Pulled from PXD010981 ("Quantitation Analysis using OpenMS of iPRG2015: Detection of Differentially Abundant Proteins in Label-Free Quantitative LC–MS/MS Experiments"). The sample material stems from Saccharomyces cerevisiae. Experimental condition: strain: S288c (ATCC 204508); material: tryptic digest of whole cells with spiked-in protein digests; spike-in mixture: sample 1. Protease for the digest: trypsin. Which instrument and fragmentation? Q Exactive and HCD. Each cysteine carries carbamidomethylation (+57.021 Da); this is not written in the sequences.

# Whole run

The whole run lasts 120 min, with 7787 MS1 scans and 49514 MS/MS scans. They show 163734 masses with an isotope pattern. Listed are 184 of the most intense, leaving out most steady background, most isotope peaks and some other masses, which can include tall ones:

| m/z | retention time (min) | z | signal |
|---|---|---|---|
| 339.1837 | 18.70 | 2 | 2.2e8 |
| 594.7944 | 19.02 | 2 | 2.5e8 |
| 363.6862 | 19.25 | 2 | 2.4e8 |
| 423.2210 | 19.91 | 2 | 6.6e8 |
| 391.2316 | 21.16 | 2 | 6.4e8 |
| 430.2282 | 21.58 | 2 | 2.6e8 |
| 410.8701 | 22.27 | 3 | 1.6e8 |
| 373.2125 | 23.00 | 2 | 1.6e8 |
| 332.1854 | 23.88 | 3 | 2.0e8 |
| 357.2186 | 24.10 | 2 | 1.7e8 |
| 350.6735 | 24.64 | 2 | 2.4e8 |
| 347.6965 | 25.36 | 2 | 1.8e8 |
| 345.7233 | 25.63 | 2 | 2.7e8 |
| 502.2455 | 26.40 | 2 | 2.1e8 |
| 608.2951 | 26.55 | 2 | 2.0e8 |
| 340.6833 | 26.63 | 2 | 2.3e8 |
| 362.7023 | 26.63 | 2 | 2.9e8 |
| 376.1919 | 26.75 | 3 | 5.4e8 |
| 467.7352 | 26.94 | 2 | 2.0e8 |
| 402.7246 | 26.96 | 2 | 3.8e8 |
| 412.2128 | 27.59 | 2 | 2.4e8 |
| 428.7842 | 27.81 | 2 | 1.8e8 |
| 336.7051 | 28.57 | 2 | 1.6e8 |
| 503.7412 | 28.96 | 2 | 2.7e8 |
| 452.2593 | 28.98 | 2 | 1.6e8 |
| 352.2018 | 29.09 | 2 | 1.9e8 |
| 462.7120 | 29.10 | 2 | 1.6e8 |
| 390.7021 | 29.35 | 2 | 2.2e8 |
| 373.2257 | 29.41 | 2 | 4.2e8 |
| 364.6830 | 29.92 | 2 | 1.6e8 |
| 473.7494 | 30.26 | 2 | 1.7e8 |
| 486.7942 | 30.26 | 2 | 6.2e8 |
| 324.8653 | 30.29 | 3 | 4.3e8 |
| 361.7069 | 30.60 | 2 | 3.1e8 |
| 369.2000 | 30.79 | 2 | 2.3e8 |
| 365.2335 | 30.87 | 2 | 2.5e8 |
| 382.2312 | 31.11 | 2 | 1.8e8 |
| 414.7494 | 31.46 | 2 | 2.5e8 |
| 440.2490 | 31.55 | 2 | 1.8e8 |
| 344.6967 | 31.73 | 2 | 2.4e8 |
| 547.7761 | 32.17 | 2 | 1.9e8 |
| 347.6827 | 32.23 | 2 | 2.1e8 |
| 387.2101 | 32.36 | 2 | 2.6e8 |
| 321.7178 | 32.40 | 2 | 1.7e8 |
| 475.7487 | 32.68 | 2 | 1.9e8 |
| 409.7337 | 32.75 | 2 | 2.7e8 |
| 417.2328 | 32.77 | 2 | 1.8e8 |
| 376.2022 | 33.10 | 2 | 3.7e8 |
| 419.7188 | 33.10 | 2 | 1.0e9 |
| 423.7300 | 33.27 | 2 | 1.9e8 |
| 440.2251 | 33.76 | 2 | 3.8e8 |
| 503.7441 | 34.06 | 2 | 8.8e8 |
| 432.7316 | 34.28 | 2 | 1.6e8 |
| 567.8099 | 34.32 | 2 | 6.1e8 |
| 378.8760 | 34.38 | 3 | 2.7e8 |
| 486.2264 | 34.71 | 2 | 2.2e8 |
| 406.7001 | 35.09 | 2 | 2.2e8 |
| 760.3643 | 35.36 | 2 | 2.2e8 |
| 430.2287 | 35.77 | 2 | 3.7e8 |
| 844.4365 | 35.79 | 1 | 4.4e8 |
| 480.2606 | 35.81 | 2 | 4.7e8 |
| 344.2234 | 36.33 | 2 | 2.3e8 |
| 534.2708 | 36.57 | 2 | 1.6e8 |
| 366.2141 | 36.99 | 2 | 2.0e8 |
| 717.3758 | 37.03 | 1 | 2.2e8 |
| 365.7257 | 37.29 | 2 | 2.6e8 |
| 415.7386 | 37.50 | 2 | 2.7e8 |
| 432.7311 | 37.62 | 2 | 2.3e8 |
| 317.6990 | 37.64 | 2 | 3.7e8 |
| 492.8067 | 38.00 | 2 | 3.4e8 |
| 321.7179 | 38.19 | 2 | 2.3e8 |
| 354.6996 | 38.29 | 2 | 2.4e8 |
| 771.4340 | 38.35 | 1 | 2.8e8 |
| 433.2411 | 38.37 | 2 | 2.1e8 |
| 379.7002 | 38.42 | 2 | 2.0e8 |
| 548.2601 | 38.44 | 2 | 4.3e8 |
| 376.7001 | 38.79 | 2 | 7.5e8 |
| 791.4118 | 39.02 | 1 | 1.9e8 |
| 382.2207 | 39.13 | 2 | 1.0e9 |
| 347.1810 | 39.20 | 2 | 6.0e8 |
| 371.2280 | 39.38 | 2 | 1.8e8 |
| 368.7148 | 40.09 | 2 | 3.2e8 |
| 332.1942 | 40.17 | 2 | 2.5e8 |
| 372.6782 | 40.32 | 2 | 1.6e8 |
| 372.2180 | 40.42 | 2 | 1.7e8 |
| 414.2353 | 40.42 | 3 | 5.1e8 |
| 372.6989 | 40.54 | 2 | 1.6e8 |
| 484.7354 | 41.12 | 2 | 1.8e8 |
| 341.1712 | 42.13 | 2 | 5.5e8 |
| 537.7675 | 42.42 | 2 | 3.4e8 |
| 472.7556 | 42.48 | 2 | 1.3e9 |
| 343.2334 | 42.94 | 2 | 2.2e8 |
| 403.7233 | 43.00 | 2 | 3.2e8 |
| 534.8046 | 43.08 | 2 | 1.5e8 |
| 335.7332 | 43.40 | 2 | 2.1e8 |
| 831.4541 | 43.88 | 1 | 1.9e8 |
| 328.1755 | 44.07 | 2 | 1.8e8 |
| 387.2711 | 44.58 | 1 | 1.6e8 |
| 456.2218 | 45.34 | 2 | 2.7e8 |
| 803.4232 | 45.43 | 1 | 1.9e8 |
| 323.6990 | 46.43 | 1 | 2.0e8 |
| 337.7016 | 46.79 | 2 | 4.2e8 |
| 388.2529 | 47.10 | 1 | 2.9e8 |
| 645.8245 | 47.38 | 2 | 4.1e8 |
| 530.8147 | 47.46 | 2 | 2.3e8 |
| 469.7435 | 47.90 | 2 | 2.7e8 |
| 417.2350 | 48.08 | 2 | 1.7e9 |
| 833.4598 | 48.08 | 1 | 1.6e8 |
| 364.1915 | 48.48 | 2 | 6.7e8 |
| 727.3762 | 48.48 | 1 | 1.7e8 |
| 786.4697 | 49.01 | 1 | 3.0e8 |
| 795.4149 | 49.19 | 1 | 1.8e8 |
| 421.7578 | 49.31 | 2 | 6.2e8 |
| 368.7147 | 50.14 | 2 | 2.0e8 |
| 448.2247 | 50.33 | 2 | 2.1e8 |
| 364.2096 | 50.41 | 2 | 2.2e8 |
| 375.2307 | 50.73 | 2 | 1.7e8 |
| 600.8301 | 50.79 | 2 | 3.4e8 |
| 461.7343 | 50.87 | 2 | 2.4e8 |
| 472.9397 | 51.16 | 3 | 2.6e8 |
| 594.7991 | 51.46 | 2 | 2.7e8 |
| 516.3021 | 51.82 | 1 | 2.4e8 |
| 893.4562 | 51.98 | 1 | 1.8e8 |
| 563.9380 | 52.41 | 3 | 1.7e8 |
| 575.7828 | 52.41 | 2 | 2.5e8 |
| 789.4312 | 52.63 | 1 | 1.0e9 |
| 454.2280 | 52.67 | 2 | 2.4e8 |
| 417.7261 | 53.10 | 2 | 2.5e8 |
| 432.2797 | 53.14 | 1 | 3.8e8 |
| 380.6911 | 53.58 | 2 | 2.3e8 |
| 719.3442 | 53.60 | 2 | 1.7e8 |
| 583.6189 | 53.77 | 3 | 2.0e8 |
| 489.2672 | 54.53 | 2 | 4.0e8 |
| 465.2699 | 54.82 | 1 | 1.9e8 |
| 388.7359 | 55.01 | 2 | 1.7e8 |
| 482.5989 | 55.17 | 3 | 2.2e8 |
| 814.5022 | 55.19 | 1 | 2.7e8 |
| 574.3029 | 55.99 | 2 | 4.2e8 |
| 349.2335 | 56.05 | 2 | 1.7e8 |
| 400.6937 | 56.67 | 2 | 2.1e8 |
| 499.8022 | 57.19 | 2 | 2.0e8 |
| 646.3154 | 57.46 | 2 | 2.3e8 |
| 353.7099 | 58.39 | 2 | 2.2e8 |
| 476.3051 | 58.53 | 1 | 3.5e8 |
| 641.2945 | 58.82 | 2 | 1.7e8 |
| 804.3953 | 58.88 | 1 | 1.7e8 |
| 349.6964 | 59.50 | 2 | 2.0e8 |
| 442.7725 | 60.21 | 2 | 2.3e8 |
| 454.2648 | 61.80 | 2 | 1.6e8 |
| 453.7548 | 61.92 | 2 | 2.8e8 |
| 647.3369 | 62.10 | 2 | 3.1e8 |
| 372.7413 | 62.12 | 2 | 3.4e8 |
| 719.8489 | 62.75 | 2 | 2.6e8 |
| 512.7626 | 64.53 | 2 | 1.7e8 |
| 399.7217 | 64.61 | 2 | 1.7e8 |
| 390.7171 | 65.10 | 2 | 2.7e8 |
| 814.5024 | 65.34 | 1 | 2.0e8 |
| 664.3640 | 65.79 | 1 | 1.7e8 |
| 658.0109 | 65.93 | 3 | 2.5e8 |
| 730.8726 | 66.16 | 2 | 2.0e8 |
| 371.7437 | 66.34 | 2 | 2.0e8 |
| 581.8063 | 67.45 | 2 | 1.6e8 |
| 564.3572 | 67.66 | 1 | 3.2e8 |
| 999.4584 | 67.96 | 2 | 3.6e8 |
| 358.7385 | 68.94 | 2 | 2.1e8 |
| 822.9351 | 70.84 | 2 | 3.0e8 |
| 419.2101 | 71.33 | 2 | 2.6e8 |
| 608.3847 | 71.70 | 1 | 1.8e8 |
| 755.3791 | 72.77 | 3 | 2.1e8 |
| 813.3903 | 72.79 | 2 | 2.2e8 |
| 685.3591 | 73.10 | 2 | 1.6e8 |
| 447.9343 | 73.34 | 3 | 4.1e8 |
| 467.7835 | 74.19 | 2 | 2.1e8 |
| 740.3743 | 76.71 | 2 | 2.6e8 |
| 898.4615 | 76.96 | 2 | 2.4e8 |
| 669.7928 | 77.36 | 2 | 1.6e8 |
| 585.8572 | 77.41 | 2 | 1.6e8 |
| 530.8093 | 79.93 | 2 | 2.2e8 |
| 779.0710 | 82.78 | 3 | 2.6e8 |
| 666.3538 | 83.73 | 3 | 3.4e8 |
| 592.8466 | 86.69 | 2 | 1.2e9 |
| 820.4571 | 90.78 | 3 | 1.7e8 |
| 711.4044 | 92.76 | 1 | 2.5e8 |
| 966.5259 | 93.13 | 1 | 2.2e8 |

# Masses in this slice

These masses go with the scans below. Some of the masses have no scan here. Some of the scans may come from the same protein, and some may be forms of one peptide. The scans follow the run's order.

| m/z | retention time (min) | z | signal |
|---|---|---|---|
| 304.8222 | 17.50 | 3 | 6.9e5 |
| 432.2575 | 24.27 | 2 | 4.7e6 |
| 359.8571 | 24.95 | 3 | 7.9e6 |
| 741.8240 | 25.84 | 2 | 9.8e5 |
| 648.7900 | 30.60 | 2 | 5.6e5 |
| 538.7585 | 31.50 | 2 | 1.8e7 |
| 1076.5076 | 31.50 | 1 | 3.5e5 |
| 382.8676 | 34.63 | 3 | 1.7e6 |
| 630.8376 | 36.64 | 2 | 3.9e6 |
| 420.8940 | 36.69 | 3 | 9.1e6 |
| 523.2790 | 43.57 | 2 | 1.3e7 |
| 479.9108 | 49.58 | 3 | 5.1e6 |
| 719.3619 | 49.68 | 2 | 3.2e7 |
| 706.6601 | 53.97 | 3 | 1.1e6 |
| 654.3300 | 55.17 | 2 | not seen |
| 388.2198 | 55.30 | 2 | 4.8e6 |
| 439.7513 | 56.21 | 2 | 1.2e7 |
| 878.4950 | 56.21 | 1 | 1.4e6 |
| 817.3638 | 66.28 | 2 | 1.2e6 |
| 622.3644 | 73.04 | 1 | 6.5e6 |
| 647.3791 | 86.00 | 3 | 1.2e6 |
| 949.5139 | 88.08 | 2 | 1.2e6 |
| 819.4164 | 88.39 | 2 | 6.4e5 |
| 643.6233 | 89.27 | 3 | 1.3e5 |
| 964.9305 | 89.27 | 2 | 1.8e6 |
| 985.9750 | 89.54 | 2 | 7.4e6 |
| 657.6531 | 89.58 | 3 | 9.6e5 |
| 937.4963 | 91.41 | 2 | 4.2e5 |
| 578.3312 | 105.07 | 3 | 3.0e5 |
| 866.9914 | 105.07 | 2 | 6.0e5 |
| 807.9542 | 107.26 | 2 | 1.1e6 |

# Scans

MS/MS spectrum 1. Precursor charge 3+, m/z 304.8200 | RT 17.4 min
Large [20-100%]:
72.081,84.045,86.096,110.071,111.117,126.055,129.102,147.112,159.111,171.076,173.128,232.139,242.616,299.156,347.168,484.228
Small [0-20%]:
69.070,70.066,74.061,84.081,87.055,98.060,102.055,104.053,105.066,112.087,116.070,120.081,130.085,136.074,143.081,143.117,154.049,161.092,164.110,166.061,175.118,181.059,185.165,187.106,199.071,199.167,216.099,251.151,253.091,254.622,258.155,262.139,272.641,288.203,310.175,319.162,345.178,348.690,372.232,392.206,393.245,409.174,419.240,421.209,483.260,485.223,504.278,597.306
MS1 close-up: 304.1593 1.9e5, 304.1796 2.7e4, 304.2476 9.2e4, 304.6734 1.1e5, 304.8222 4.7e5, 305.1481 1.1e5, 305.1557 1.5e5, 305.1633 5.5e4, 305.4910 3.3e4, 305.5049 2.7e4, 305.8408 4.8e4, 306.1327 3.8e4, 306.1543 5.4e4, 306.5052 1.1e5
Assignments: 175.118 is y1 +R, 232.139 is y2 +G, 347.168 is y3 +D, 484.228 is y4 +H, 242.616 is y4 2+, 597.306 is y5 +I, 299.156 is y5 2+, 348.690 is y6 2+ +V, 392.206 is y7 2+ +S, 199.071 is b2-H2O, 102.055 is a1, 159.111 is SV-CO internal, 187.106 is SV internal, 251.151 is IH internal, 253.091 is HD internal, 72.081 is Imm-V, 84.045 is Imm-E-H2O, 86.096 is Imm-L/I, 110.071 is Imm-H, 112.087 is Imm-R-NH3
Top candidate: ESVIHDGR (confidence 90%)
Protein: Vacuolar transporter chaperone 3 complex subunit 3 (VTC3, Q02725)

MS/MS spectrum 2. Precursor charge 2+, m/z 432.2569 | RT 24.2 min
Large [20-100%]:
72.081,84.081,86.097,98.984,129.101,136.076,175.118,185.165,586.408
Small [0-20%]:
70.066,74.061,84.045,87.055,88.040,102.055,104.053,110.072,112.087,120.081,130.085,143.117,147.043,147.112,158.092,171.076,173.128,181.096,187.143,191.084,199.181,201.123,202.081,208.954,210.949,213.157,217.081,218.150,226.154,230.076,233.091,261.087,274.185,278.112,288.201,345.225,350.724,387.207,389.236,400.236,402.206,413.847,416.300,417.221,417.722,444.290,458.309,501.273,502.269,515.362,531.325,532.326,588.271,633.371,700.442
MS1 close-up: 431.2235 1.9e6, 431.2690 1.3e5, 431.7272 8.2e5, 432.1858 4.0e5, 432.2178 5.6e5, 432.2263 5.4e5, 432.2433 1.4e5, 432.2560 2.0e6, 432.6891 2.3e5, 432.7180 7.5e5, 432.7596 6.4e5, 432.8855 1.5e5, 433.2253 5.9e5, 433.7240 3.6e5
Assignments: 147.112 is y1 +K, 416.300 is y3 +LR, 515.362 is y4 +V, 586.408 is y5 +A, 700.442 is y6 +N, 350.724 is y6 2+, 278.112 is b2 +YN, 129.101 is y1-H2O, 130.085 is y1-NH3, 261.087 is b2-NH3, 72.081 is Imm-V, 84.081 is Imm-K-NH3, 86.097 is Imm-L/I, 87.055 is Imm-N, 112.087 is Imm-R-NH3, 136.076 is Imm-Y
Top candidate: YNAVLRK (confidence 99%)
Protein: Vacuolar transporter chaperone 3 complex subunit 3 (VTC3, Q02725)

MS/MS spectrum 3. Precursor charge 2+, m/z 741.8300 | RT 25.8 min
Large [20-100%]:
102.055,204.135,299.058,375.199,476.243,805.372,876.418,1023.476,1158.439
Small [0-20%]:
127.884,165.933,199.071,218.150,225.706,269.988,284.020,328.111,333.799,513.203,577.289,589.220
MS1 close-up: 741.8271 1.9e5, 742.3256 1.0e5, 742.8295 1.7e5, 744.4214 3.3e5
Assignments: 204.135 is y2 +GK, 375.199 is y4 +GN, 476.243 is y5 +T, 577.289 is y6 +T, 805.372 is y8 +NN, 876.418 is y9 +A, 1023.476 is y10 +F, 199.071 is b2-H2O, 328.111 is b3-H2O, 589.220 is b5-H2O, 102.055 is a1
Top candidate: ESENFANNTTGNGK (confidence 90%)
Protein: Integral membrane protein SED5 (SED5, Q01590)

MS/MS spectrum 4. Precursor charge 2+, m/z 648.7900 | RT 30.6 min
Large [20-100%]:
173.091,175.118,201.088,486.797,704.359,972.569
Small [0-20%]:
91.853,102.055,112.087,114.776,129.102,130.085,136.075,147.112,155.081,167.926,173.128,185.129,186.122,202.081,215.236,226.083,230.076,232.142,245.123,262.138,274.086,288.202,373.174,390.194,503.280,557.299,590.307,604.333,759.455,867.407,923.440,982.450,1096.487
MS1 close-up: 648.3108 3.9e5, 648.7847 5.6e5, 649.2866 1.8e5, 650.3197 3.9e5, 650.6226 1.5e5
Assignments: 147.112 is y1 +K, 262.138 is y2 +D, 390.194 is y3 +Q, 503.280 is y4 +L, 590.307 is y5 +S, 704.359 is y6 +N, 867.407 is y7 +Y, 982.450 is y8 +D, 1096.487 is y9 +N, 201.088 is b2 +AE, 129.102 is y1-H2O, 130.085 is y1-NH3, 373.174 is y3-NH3, 173.091 is a2, 202.081 is NS internal, 230.076 is ND internal, 102.055 is Imm-E, 136.075 is Imm-Y
Top candidate: AENDYNSLQDK (confidence 99%)
Protein: Protein BZZ1 (BZZ1, P38822)

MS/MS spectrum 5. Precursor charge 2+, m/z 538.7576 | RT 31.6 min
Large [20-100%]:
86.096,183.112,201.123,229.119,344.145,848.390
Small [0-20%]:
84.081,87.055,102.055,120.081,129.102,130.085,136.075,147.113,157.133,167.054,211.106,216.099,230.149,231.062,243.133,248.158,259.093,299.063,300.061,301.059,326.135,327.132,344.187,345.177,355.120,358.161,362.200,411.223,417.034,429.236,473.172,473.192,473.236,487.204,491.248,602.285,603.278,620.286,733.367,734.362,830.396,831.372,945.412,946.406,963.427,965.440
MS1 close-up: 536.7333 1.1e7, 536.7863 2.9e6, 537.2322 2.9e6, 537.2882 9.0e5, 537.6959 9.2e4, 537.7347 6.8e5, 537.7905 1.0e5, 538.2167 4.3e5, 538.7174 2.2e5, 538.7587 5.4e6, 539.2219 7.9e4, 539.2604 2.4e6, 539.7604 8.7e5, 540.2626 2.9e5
Assignments: 147.113 is y1 +K, 248.158 is y2 +T, 362.200 is y3 +N, 491.248 is y4 +E, 620.286 is y5 +E, 733.367 is y6 +L, 848.390 is y7 +D, 963.427 is y8 +D, 229.119 is b2 +LD, 344.145 is b3 +D, 129.102 is y1-H2O, 130.085 is y1-NH3, 230.149 is y2-H2O, 344.187 is y3-H2O, 345.177 is y3-NH3, 473.236 is y4-H2O, 602.285 is y5-H2O, 830.396 is y7-H2O, 831.372 is y7-NH3, 945.412 is y8-H2O, 946.406 is y8-NH3, 211.106 is b2-H2O, 326.135 is b3-H2O, 201.123 is a2, 216.099 is NT internal, 231.062 is DD internal, 243.133 is LE internal, 259.093 is EE internal, 358.161 is DLE internal, 487.204 is DLEE internal, 84.081 is Imm-K-NH3, 86.096 is Imm-L/I, 87.055 is Imm-N, 102.055 is Imm-E
Top candidate: LDDLEENTK (confidence 99%)
Protein: Vacuolar transporter chaperone 3 complex subunit 3 (VTC3, Q02725)

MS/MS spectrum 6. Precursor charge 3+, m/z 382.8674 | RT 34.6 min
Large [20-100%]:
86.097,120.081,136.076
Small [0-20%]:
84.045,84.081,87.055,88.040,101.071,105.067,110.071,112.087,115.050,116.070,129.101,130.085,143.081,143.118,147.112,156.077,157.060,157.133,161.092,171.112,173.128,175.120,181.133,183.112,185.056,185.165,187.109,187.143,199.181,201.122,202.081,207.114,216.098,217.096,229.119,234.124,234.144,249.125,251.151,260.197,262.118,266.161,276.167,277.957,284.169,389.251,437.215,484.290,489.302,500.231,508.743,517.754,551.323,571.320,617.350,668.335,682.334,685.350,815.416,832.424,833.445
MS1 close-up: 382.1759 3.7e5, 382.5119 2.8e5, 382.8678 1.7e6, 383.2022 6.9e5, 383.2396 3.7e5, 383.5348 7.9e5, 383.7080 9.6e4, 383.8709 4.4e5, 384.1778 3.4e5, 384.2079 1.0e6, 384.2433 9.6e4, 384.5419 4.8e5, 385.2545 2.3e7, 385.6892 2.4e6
Assignments: 147.112 is y1 +K, 284.169 is y2 +H, 484.290 is y4 +SL, 571.320 is y5 +S, 685.350 is y6 +N, 832.424 is y7 +F, 201.122 is b2 +IS, 129.101 is y1-H2O, 130.085 is y1-NH3, 266.161 is y2-H2O, 668.335 is y6-NH3, 815.416 is y7-NH3, 508.743 is y9-NH3 2+, 183.112 is b2-H2O, 173.128 is a2, 202.081 is SN internal, 234.124 is NF-CO internal, 251.151 is LH internal, 262.118 is NF internal, 84.081 is Imm-K-NH3, 86.097 is Imm-L/I, 87.055 is Imm-N, 110.071 is Imm-H, 120.081 is Imm-F
Top candidate: ISNFNSSLHK (confidence 99%)
Protein: Nucleoporin NUP192 (NUP192, P47054)

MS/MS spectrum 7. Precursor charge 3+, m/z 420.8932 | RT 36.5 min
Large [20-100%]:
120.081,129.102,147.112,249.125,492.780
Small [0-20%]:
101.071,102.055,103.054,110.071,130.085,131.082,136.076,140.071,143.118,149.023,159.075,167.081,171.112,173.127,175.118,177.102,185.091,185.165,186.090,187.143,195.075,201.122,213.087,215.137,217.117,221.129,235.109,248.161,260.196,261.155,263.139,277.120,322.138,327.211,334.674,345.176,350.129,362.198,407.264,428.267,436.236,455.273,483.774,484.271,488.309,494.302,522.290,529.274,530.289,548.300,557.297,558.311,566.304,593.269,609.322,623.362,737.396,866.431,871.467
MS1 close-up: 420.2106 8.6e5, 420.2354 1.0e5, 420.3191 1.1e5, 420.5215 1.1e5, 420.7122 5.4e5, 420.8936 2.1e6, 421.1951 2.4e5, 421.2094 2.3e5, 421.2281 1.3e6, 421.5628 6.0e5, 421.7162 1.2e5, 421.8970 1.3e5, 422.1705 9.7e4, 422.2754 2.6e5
Assignments: 147.112 is y1 +K, 248.161 is y2 +T, 362.198 is y3 +N, 530.289 is y5 +PA, 871.467 is y8 +GRQ, 436.236 is y8 2+, 492.780 is y9 2+ +L, 557.297 is y10 2+ +E, 277.120 is b2 +FE, 129.102 is y1-H2O, 130.085 is y1-NH3, 345.176 is y3-NH3, 483.774 is y9-H2O 2+, 484.271 is y9-NH3 2+, 548.300 is y10-H2O 2+, 249.125 is a2, 143.118 is LG-CO internal, 171.112 is LG internal, 327.211 is LGR internal, 101.071 is Imm-Q, 102.055 is Imm-E, 120.081 is Imm-F
Top candidate: FELGRQPANTK (confidence 99%)
Protein: Small ribosomal subunit protein eS8A (RPS8A, P0CX39)

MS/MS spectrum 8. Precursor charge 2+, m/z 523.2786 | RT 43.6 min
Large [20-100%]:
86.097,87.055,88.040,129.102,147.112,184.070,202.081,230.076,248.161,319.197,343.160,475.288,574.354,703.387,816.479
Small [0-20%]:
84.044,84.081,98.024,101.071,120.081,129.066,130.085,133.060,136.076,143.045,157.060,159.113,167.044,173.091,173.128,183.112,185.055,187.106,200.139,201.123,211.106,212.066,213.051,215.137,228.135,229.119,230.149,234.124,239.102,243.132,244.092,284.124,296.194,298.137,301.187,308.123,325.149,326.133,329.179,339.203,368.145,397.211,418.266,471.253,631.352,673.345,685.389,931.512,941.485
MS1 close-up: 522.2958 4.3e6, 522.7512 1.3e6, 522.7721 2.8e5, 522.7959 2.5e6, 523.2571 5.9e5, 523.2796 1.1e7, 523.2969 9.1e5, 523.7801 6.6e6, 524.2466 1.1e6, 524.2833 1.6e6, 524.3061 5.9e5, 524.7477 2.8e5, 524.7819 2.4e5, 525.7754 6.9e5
Assignments: 147.112 is y1 +K, 248.161 is y2 +T, 319.197 is y3 +A, 418.266 is y4 +V, 475.288 is y5 +G, 574.354 is y6 +V, 703.387 is y7 +E, 816.479 is y8 +L, 931.512 is y9 +D, 230.076 is b2 +ND, 343.160 is b3 +L, 129.102 is y1-H2O, 130.085 is y1-NH3, 230.149 is y2-H2O, 301.187 is y3-H2O, 685.389 is y7-H2O, 212.066 is b2-H2O, 213.051 is b2-NH3, 325.149 is b3-H2O, 326.133 is b3-NH3, 87.055 is a1, 202.081 is a2, 173.091 is AT internal, 201.123 is DL-CO internal, 215.137 is LE-CO internal, 228.135 is GVA internal, 229.119 is DL internal, 243.132 is LE internal, 329.179 is GVAT internal, 84.044 is Imm-E-H2O, 84.081 is Imm-K-NH3, 86.097 is Imm-L/I, 88.040 is Imm-D
Top candidate: NDLEVGVATK (confidence 99%)
Protein: Proteasome subunit alpha type-1 (SCL1, P21243)

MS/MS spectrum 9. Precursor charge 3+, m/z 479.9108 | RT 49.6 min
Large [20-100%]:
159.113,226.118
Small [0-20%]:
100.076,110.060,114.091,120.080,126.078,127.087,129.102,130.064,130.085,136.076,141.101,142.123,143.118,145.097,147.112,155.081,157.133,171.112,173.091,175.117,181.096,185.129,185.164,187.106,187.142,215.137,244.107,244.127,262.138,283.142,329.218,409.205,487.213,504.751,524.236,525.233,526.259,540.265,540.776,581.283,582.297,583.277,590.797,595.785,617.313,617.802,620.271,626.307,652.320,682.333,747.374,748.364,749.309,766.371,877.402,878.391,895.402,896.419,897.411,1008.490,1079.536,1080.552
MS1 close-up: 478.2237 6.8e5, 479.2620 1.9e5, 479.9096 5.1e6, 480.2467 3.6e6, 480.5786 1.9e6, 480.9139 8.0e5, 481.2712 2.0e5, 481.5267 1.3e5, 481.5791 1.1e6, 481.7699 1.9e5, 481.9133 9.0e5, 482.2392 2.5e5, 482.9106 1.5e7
Assignments: 147.112 is y1 +K, 262.138 is y2 +D, 409.205 is y3 +F, 524.236 is y4 +D, 652.320 is y5 +K, 766.371 is y6 +N, 895.402 is y7 +E, 1008.490 is y8 +I, 504.751 is y8 2+, 1079.536 is y9 +A, 540.265 is y9 2+, 590.797 is y10 2+ +T, 626.307 is y11 2+ +A, 187.106 is b2 +SV, 129.102 is y1-H2O, 130.085 is y1-NH3, 244.127 is y2-H2O, 748.364 is y6-H2O, 877.402 is y7-H2O, 878.391 is y7-NH3, 617.313 is y11-H2O 2+, 617.802 is y11-NH3 2+, 159.113 is a2, 143.118 is VA-CO internal, 145.097 is AT-CO internal, 155.081 is AT-H2O internal, 157.133 is AI-CO internal, 171.112 is VA internal, 173.091 is AT internal, 185.129 is AI internal, 487.213 is ENKD internal, 120.080 is Imm-F
Top candidate: SVATAIENKDFDK (confidence 99%)
Protein: ATP-dependent 6-phosphofructokinase subunit alpha (PFK1, P16861)

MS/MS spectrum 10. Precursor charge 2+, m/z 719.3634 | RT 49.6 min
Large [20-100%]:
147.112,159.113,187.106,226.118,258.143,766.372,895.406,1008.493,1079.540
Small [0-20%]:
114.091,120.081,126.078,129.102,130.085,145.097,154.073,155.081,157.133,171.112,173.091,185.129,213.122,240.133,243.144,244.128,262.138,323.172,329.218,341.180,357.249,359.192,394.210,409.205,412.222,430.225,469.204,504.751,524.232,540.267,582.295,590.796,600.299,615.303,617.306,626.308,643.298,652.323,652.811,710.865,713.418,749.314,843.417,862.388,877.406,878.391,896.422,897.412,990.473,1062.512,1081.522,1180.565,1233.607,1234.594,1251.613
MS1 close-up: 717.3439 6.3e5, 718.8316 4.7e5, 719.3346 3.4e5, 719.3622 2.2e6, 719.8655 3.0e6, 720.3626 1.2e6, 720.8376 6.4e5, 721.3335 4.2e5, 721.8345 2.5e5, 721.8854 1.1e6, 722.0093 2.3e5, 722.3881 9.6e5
The same neutral mass as scan 9, at another charge and at about the same time. The peaks in common include that scan's y6, y7, y8, y8 2+, y9, y9 2+, y10 2+ and y11 2+.
Assignments: 147.112 is y1 +K, 262.138 is y2 +D, 409.205 is y3 +F, 524.232 is y4 +D, 652.323 is y5 +K, 766.372 is y6 +N, 895.406 is y7 +E, 1008.493 is y8 +I, 504.751 is y8 2+, 1079.540 is y9 +A, 540.267 is y9 2+, 1180.565 is y10 +T, 590.796 is y10 2+, 1251.613 is y11 +A, 626.308 is y11 2+, 187.106 is b2 +SV, 258.143 is b3 +A, 359.192 is b4 +T, 430.225 is b5 +A, 129.102 is y1-H2O, 130.085 is y1-NH3, 244.128 is y2-H2O, 877.406 is y7-H2O, 878.391 is y7-NH3, 990.473 is y8-H2O, 1062.512 is y9-NH3, 1233.607 is y11-H2O, 1234.594 is y11-NH3, 617.306 is y11-H2O 2+, 240.133 is b3-H2O, 341.180 is b4-H2O, 412.222 is b5-H2O, 159.113 is a2, 145.097 is AT-CO internal, 155.081 is AT-H2O internal, 157.133 is AI-CO internal, 171.112 is VA internal, 173.091 is AT internal, 185.129 is AI internal, 243.144 is NK internal, 120.081 is Imm-F
Top candidate: SVATAIENKDFDK (confidence 99%)
Protein: ATP-dependent 6-phosphofructokinase subunit alpha (PFK1, P16861)

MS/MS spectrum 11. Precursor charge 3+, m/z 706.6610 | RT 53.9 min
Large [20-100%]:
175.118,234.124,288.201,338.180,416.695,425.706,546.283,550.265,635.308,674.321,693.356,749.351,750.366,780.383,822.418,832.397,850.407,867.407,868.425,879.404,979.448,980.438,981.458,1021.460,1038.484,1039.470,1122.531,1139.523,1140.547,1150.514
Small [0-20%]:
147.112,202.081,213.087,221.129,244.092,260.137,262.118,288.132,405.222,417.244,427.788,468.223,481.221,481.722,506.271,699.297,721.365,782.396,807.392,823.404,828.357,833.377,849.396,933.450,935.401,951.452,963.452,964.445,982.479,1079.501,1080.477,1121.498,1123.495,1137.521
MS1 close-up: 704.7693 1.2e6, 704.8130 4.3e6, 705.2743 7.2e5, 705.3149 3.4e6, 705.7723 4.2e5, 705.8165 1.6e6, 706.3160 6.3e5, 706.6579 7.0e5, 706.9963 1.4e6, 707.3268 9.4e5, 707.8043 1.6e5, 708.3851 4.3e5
Assignments: 175.118 is y1 +R, 288.201 is y2 +I, 417.244 is y3 +E, 546.283 is y4 +E, 693.356 is y5 +F, 780.383 is y6 +S, 867.407 is y7 +S, 981.458 is y8 +N, 1038.484 is y9 +G, 1139.523 is y10 +T, 405.222 is b3 +RTF, 506.271 is b4 +T, 635.308 is b5 +E, 749.351 is b6 +N, 850.407 is b7 +T, 425.706 is b7 2+, 979.448 is b8 +E, 1080.477 is b9 +T, 1137.521 is b10 +G, 338.180 is y5-H2O 2+, 849.396 is y7-H2O, 963.452 is y8-H2O, 964.445 is y8-NH3, 1021.460 is y9-NH3, 1121.498 is y10-H2O, 832.397 is b7-H2O, 833.377 is b7-NH3, 416.695 is b7-H2O 2+, 481.221 is b8-H2O 2+, 481.722 is b8-NH3 2+, 951.452 is a8, 202.081 is NS internal, 244.092 is EN internal
Top candidate: RTFTENTETGNSSFEEIR (confidence 99%)
Protein: Vacuolar transporter chaperone 3 complex subunit 3 (VTC3, Q02725)

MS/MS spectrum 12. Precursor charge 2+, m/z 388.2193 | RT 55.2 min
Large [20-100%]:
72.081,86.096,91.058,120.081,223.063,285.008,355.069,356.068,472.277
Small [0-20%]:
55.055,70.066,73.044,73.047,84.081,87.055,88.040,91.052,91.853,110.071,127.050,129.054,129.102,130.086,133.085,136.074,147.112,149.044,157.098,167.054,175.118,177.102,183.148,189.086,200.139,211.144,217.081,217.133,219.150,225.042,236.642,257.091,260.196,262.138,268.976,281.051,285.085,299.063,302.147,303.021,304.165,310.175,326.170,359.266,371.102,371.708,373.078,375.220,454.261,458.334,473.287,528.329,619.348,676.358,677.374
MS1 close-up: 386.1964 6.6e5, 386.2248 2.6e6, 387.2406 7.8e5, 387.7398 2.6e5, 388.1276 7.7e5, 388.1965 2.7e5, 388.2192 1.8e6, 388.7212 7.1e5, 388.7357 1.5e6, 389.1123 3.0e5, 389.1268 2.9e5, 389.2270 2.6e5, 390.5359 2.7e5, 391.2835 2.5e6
Assignments: 147.112 is y1 +K, 262.138 is y2 +D, 375.220 is y3 +L, 472.277 is y4 +P, 236.642 is y4 2+, 619.348 is y5 +F, 310.175 is y5 2+, 676.358 is y6 +G, 157.098 is b2 +VG, 304.165 is b3 +F, 130.086 is y1-NH3, 454.261 is y4-H2O, 129.102 is a2, 302.147 is GFP internal, 326.170 is PLD internal, 70.066 is Imm-P, 72.081 is Imm-V, 84.081 is Imm-K-NH3, 86.096 is Imm-L/I, 88.040 is Imm-D, 120.081 is Imm-F
Top candidate: VGFPLDK (confidence 99%)
Protein: CAAX prenyl protease 1 (STE24, P47154)

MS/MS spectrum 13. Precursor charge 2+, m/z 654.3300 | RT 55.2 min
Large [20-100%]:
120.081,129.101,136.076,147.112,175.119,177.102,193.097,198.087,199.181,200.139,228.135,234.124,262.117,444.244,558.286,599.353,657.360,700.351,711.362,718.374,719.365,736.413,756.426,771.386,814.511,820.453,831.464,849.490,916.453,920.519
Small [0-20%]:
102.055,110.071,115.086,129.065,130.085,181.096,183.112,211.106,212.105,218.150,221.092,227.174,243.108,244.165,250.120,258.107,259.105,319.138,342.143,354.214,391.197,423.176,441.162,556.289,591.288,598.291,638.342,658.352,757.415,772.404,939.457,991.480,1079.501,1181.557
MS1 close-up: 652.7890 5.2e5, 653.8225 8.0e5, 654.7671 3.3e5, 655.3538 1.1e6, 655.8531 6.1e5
Assignments: 147.112 is y1 +K, 444.244 is y4 +PAE, 558.286 is y5 +N, 657.360 is y6 +V, 756.426 is y7 +V, 916.453 is y8 +C, 228.135 is b2 +LN, 391.197 is b3 +Y, 129.101 is y1-H2O, 130.085 is y1-NH3, 211.106 is b2-NH3, 200.139 is a2, 102.055 is Imm-E, 136.076 is Imm-Y
Top candidate: LNYCVVNPAEK as its M+1 isotope (confidence 98%)
Protein: ATP-dependent rRNA helicase SPB4 (SPB4, P25808)

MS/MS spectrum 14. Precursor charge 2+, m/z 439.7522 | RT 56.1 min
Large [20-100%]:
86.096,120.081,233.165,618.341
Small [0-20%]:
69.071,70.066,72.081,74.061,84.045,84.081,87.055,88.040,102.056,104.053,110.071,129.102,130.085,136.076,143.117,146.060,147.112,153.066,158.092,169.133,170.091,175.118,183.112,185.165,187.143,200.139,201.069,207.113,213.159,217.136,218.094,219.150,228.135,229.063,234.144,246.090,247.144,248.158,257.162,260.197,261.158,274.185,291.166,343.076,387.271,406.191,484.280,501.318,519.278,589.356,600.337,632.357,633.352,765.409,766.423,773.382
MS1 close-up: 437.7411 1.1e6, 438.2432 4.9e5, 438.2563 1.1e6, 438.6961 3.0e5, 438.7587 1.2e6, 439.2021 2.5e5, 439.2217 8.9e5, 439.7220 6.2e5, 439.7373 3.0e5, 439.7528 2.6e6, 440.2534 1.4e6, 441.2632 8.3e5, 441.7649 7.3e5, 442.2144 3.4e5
Assignments: 147.112 is y1 +K, 234.144 is y2 +S, 291.166 is y3 +G, 406.191 is y4 +D, 519.278 is y5 +I, 618.341 is y6 +V, 765.409 is y7 +F, 261.158 is b2 +IF, 129.102 is y1-H2O, 130.085 is y1-NH3, 600.337 is y6-H2O, 233.165 is a2, 185.165 is VI-CO internal, 213.159 is VI internal, 219.150 is FV-CO internal, 247.144 is FV internal, 72.081 is Imm-V, 84.081 is Imm-K-NH3, 86.096 is Imm-L/I, 88.040 is Imm-D, 120.081 is Imm-F
Top candidate: IFVIDGSK (confidence 99%)
Protein: CAAX prenyl protease 1 (STE24, P47154)

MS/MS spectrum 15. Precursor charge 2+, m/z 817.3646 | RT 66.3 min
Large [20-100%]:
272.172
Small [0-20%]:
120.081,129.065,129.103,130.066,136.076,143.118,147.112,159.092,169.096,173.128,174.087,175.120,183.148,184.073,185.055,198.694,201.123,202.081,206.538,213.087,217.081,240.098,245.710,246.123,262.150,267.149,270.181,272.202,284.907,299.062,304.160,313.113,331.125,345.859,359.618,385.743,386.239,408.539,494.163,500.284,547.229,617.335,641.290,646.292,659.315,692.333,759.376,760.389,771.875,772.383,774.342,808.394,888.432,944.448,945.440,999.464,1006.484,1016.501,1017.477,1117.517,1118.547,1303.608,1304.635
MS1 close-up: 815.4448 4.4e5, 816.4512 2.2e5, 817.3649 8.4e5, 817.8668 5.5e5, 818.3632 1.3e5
Assignments: 175.120 is y1 +R, 272.172 is y2 +P, 547.229 is y4 +CD, 646.292 is y5 +V, 759.376 is y6 +L, 888.432 is y7 +E, 1016.501 is y8 +Q, 1117.517 is y9 +T, 1303.608 is y10 +W, 202.081 is b2 +NS, 331.125 is b3 +E, 999.464 is y8-NH3, 184.073 is b2-H2O, 185.055 is b2-NH3, 313.113 is b3-H2O, 174.087 is a2, 213.087 is DP internal, 217.081 is SE internal, 159.092 is Imm-W
Top candidate: NSEWTQELVCDPR (confidence 99%)
Protein: Mitochondrial import inner membrane translocase subunit TIM54 (TIM54, P47045)

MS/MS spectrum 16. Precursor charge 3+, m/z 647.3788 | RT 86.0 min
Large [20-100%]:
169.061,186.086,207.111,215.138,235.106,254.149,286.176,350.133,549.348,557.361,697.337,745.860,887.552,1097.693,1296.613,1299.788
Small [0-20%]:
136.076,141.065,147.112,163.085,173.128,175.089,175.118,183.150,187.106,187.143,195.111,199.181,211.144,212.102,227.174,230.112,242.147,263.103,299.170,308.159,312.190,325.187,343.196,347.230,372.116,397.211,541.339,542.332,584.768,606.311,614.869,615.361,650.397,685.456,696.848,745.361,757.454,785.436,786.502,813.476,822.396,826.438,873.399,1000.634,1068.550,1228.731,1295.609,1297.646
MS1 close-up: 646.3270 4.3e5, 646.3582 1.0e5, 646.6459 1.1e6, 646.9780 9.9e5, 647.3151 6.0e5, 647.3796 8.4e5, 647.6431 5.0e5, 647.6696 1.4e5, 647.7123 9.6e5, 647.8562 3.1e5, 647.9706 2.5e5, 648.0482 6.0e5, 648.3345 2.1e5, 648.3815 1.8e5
Assignments: 147.112 is y1 +K, 347.230 is y3 +SL, 557.361 is y5 +PL, 685.456 is y6 +K, 786.502 is y7 +T, 887.552 is y8 +T, 1000.634 is y9 +L, 1097.693 is y10 +P, 549.348 is y10 2+, 1228.731 is y11 +M, 614.869 is y11 2+, 1299.788 is y12 +A, 650.397 is y12 2+, 757.454 is y14 2+ +TI, 186.086 is b2 +AN, 299.170 is b3 +I, 169.061 is b2-NH3, 286.176 is TIA internal, 312.190 is PLT internal, 325.187 is IQT-H2O internal, 343.196 is IQT internal
Top candidate: ANIQTIAMPLTTKPLSLK (confidence 99%)
Protein: glycerol-1-phosphatase (RHR2, A6ZVL6)

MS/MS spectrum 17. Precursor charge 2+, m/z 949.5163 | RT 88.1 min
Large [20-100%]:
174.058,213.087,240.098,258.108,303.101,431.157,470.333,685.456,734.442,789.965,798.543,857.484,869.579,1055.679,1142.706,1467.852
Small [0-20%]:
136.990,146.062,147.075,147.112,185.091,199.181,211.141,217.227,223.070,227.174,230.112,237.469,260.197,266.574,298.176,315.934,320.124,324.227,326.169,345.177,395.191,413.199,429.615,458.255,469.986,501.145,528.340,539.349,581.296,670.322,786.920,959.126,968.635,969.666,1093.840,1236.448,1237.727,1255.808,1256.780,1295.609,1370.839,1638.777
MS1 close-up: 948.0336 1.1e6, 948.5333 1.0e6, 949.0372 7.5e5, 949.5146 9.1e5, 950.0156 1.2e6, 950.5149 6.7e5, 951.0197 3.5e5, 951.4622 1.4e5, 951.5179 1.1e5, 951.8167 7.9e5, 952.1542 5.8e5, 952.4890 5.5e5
Assignments: 147.112 is y1 +K, 260.197 is y2 +L, 470.333 is y4 +PL, 685.456 is y6 +SK, 798.543 is y7 +I, 869.579 is y8 +A, 968.635 is y9 +V, 1055.679 is y10 +S, 528.340 is y10 2+, 1142.706 is y11 +S, 1255.808 is y12 +L, 1370.839 is y13 +D, 1467.852 is y14 +P, 734.442 is y14 2+, 174.058 is b1 +[Acetyl]-M, 303.101 is b2 +E, 431.157 is b3 +Q, 789.965 is y15-NH3 2+, 146.062 is a1, 185.091 is PD-CO internal, 199.181 is LL-CO internal, 213.087 is PD internal, 227.174 is LL internal, 230.112 is EQ-CO internal, 240.098 is EQ-H2O internal, 258.108 is EQ internal, 324.227 is PLL internal, 326.169 is PDL internal, 345.177 is SSVA internal, 413.199 is PDLS internal
Top candidate: [Acetyl]-MEQPDLSSVAISKPLLK (confidence 99%)
Protein: Oxysterol-binding protein homolog 1 (SWH1, P35845)

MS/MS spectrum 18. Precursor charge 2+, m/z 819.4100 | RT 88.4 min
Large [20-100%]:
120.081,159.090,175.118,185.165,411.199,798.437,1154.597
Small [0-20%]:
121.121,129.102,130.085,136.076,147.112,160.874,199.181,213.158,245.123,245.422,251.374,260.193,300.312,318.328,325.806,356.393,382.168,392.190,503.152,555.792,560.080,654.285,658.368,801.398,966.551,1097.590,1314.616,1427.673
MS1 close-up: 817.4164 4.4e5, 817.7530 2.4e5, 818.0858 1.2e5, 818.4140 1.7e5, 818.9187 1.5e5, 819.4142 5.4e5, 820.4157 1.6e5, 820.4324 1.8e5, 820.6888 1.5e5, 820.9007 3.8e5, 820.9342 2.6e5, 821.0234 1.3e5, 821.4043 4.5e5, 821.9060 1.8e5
Assignments: -
Top candidate: not identified

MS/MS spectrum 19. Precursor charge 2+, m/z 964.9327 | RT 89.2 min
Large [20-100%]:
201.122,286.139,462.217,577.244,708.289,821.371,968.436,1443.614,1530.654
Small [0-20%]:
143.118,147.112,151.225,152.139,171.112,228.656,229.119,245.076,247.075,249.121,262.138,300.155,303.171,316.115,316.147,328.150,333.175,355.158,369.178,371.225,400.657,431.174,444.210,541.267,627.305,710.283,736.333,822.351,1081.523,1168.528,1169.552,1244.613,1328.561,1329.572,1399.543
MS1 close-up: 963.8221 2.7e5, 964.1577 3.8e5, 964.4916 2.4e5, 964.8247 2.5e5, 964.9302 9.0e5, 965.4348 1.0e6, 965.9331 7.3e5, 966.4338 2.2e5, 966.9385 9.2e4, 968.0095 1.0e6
Assignments: 147.112 is y1 +K, 262.138 is y2 +D, 333.175 is y3 +A, 462.217 is y4 +E, 577.244 is y5 +D, 708.289 is y6 +M, 821.371 is y7 +I, 968.436 is y8 +F, 1081.523 is y9 +L, 541.267 is y9 2+, 1328.561 is y11 +CS, 1443.614 is y12 +D, 1530.654 is y13 +S, 171.112 is b2 +VA, 286.139 is b3 +D, 316.147 is y3-NH3, 444.210 is y4-H2O, 143.118 is a2, 201.122 is LS internal, 229.119 is DL internal, 245.076 is DE internal, 247.075 is MD internal, 300.155 is ADL internal, 316.115 is DEA internal, 431.174 is DLSD internal, 1329.572 is y11 isotope
Top candidate: VADLSDCSLFIMDEADK (confidence 99%)
Protein: ATP-dependent RNA helicase DHH1 (DHH1, P39517)

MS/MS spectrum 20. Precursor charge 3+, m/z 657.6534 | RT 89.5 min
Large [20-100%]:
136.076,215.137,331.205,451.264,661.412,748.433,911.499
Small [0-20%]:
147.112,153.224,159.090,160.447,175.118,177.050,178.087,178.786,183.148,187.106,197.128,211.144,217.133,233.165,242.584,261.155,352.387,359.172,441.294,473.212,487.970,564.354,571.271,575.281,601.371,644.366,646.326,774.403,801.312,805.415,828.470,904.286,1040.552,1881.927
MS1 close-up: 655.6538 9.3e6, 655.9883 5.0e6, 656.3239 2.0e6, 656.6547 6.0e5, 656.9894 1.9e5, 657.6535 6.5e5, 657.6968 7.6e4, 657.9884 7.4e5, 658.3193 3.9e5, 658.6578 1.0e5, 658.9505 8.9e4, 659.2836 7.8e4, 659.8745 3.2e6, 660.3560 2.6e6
Assignments: 175.118 is y1 +R, 451.264 is y3 +LY, 564.354 is y4 +L, 661.412 is y5 +P, 331.205 is y5 2+, 748.433 is y6 +S, 911.499 is y7 +Y, 1040.552 is y8 +E, 644.366 is y5-NH3, 215.137 is a2, 183.148 is LP-CO internal, 211.144 is LP internal, 359.172 is PFN internal, 473.212 is PFNN internal, 136.076 is Imm-Y
Top candidate: ELPFNNSEEYSPLLYR (confidence 90%)
Protein: Vacuolar transporter chaperone 3 complex subunit 3 (VTC3, Q02725)

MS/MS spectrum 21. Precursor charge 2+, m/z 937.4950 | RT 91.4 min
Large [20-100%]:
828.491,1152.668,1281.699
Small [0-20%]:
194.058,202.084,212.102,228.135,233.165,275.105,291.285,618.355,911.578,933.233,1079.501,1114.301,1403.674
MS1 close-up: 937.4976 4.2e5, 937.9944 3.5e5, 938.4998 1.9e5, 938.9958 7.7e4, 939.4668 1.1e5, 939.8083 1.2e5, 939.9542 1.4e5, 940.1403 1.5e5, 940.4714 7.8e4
Assignments: 618.355 is y6, 828.491 is y8 +PI, 1152.668 is y11 +PNL, 1281.699 is y12 +E, 233.165 is a2, 202.084 is NS internal, 212.102 is PN internal, 228.135 is NL internal
Top candidate: IFNSMEPNLPIGTTLAR (confidence 90%)
Protein: U1 SNP1-associating protein 1 (USA1, Q03714)

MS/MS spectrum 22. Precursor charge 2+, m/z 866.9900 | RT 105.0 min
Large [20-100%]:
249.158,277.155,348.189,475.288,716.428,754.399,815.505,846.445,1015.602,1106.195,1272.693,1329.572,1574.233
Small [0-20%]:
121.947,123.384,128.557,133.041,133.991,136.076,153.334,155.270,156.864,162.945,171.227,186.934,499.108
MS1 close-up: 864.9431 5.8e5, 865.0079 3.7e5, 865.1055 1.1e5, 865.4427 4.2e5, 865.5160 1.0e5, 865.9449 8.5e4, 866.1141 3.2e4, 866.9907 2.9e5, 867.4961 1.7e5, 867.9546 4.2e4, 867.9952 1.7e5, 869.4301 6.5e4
Assignments: 475.288 is y4, 716.428 is y6 +QL, 815.505 is y7 +V, 1015.602 is y9 +SL, 1272.693 is y11 +EQ, 277.155 is b2 +IY, 348.189 is b3 +A, 249.158 is a2, 136.076 is Imm-Y
Top candidate: IYAIEQSLVQLSQLK (confidence 99%)
Protein: Integral membrane protein SED5 (SED5, Q01590)

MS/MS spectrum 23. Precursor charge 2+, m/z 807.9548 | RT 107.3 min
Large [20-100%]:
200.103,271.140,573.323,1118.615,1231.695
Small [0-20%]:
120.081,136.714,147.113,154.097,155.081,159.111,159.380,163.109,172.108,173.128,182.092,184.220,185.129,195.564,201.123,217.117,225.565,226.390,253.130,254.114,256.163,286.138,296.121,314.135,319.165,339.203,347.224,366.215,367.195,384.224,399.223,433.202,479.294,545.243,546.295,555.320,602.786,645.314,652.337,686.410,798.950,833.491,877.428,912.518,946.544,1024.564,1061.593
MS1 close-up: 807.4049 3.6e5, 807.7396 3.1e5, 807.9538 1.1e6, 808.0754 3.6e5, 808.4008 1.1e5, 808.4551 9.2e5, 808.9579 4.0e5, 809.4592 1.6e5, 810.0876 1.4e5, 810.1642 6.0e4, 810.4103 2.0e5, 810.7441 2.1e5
Assignments: 147.113 is y1 +K, 347.224 is y3 +SL, 573.323 is y5 +PE, 686.410 is y6 +I, 833.491 is y7 +F, 946.544 is y8 +L, 1061.593 is y9 +D, 1118.615 is y10 +G, 1231.695 is y11 +I, 200.103 is b2 +QA, 271.140 is b3 +A, 384.224 is b4 +L, 555.320 is y5-H2O, 182.092 is b2-H2O, 253.130 is b3-H2O, 254.114 is b3-NH3, 366.215 is b4-H2O, 367.195 is b4-NH3, 479.294 is b5-H2O, 652.337 is b7-NH3, 1024.564 is b10-H2O, 172.108 is a2, 798.950 is precursor-H2O 2+, 173.128 is SL-CO internal, 185.129 is AL internal, 201.123 is SL internal, 286.138 is IGD internal, 314.135 is PES internal, 399.223 is LIGD internal, 120.081 is Imm-F
Top candidate: QAALIGDLFIPESLK (confidence 99%)
Protein: Partitioning protein REP2 (REP2, P03872)

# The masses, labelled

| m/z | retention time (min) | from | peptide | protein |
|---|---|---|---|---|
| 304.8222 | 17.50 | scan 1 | ESVIHDGR | VTC3 |
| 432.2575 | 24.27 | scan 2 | YNAVLRK | VTC3 |
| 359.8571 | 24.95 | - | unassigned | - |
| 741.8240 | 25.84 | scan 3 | ESENFANNTTGNGK | SED5 |
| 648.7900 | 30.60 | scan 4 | AENDYNSLQDK | BZZ1 |
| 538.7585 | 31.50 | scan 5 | LDDLEENTK | VTC3 |
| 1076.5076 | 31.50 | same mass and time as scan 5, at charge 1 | LDDLEENTK | VTC3 |
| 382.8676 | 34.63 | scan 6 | ISNFNSSLHK | NUP192 |
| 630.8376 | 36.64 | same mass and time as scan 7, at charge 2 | FELGRQPANTK | RPS8A |
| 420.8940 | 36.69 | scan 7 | FELGRQPANTK | RPS8A |
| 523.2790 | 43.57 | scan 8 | NDLEVGVATK | SCL1 |
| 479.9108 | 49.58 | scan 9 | SVATAIENKDFDK | PFK1 |
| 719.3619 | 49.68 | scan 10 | SVATAIENKDFDK | PFK1 |
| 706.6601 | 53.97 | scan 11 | RTFTENTETGNSSFEEIR | VTC3 |
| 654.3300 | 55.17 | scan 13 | LNYCVVNPAEK as its M+1 isotope | SPB4 |
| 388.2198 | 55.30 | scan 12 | VGFPLDK | STE24 |
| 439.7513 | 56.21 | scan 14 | IFVIDGSK | STE24 |
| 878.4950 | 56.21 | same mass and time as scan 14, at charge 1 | IFVIDGSK | STE24 |
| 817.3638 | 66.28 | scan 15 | NSEWTQELVCDPR | TIM54 |
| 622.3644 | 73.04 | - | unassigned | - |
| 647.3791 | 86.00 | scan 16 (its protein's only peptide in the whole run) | ANIQTIAMPLTTKPLSLK | RHR2 (rests on one peptide) |
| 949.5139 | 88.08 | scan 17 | [Acetyl]-MEQPDLSSVAISKPLLK | SWH1 |
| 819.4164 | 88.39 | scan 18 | unassigned | - |
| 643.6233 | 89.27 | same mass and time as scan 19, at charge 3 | VADLSDCSLFIMDEADK | DHH1 |
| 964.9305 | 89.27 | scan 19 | VADLSDCSLFIMDEADK | DHH1 |
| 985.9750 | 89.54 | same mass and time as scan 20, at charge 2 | ELPFNNSEEYSPLLYR | VTC3 |
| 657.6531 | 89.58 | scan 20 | ELPFNNSEEYSPLLYR | VTC3 |
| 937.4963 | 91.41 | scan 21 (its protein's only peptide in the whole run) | IFNSMEPNLPIGTTLAR | USA1 (rests on one peptide) |
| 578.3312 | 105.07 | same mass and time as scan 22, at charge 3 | IYAIEQSLVQLSQLK | SED5 |
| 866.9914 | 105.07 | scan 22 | IYAIEQSLVQLSQLK | SED5 |
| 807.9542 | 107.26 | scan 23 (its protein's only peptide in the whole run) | QAALIGDLFIPESLK | REP2 (rests on one peptide) |

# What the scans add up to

- Scans 1, 2, 5, 11 and 20: 5 peptides of Vacuolar transporter chaperone 3 complex subunit 3 (VTC3, Q02725). These scans cover residues 31-38, 71-86, 151-166 and 341-358 of its 835 residues.
- Scans 3 and 22: 2 peptides of Integral membrane protein SED5 (SED5, Q01590). These scans cover residues 36-49 and 103-117 of its 340 residues.
- Scans 12 and 14: 2 peptides of CAAX prenyl protease 1 (STE24, P47154). These scans cover residues 243-257 of its 453 residues.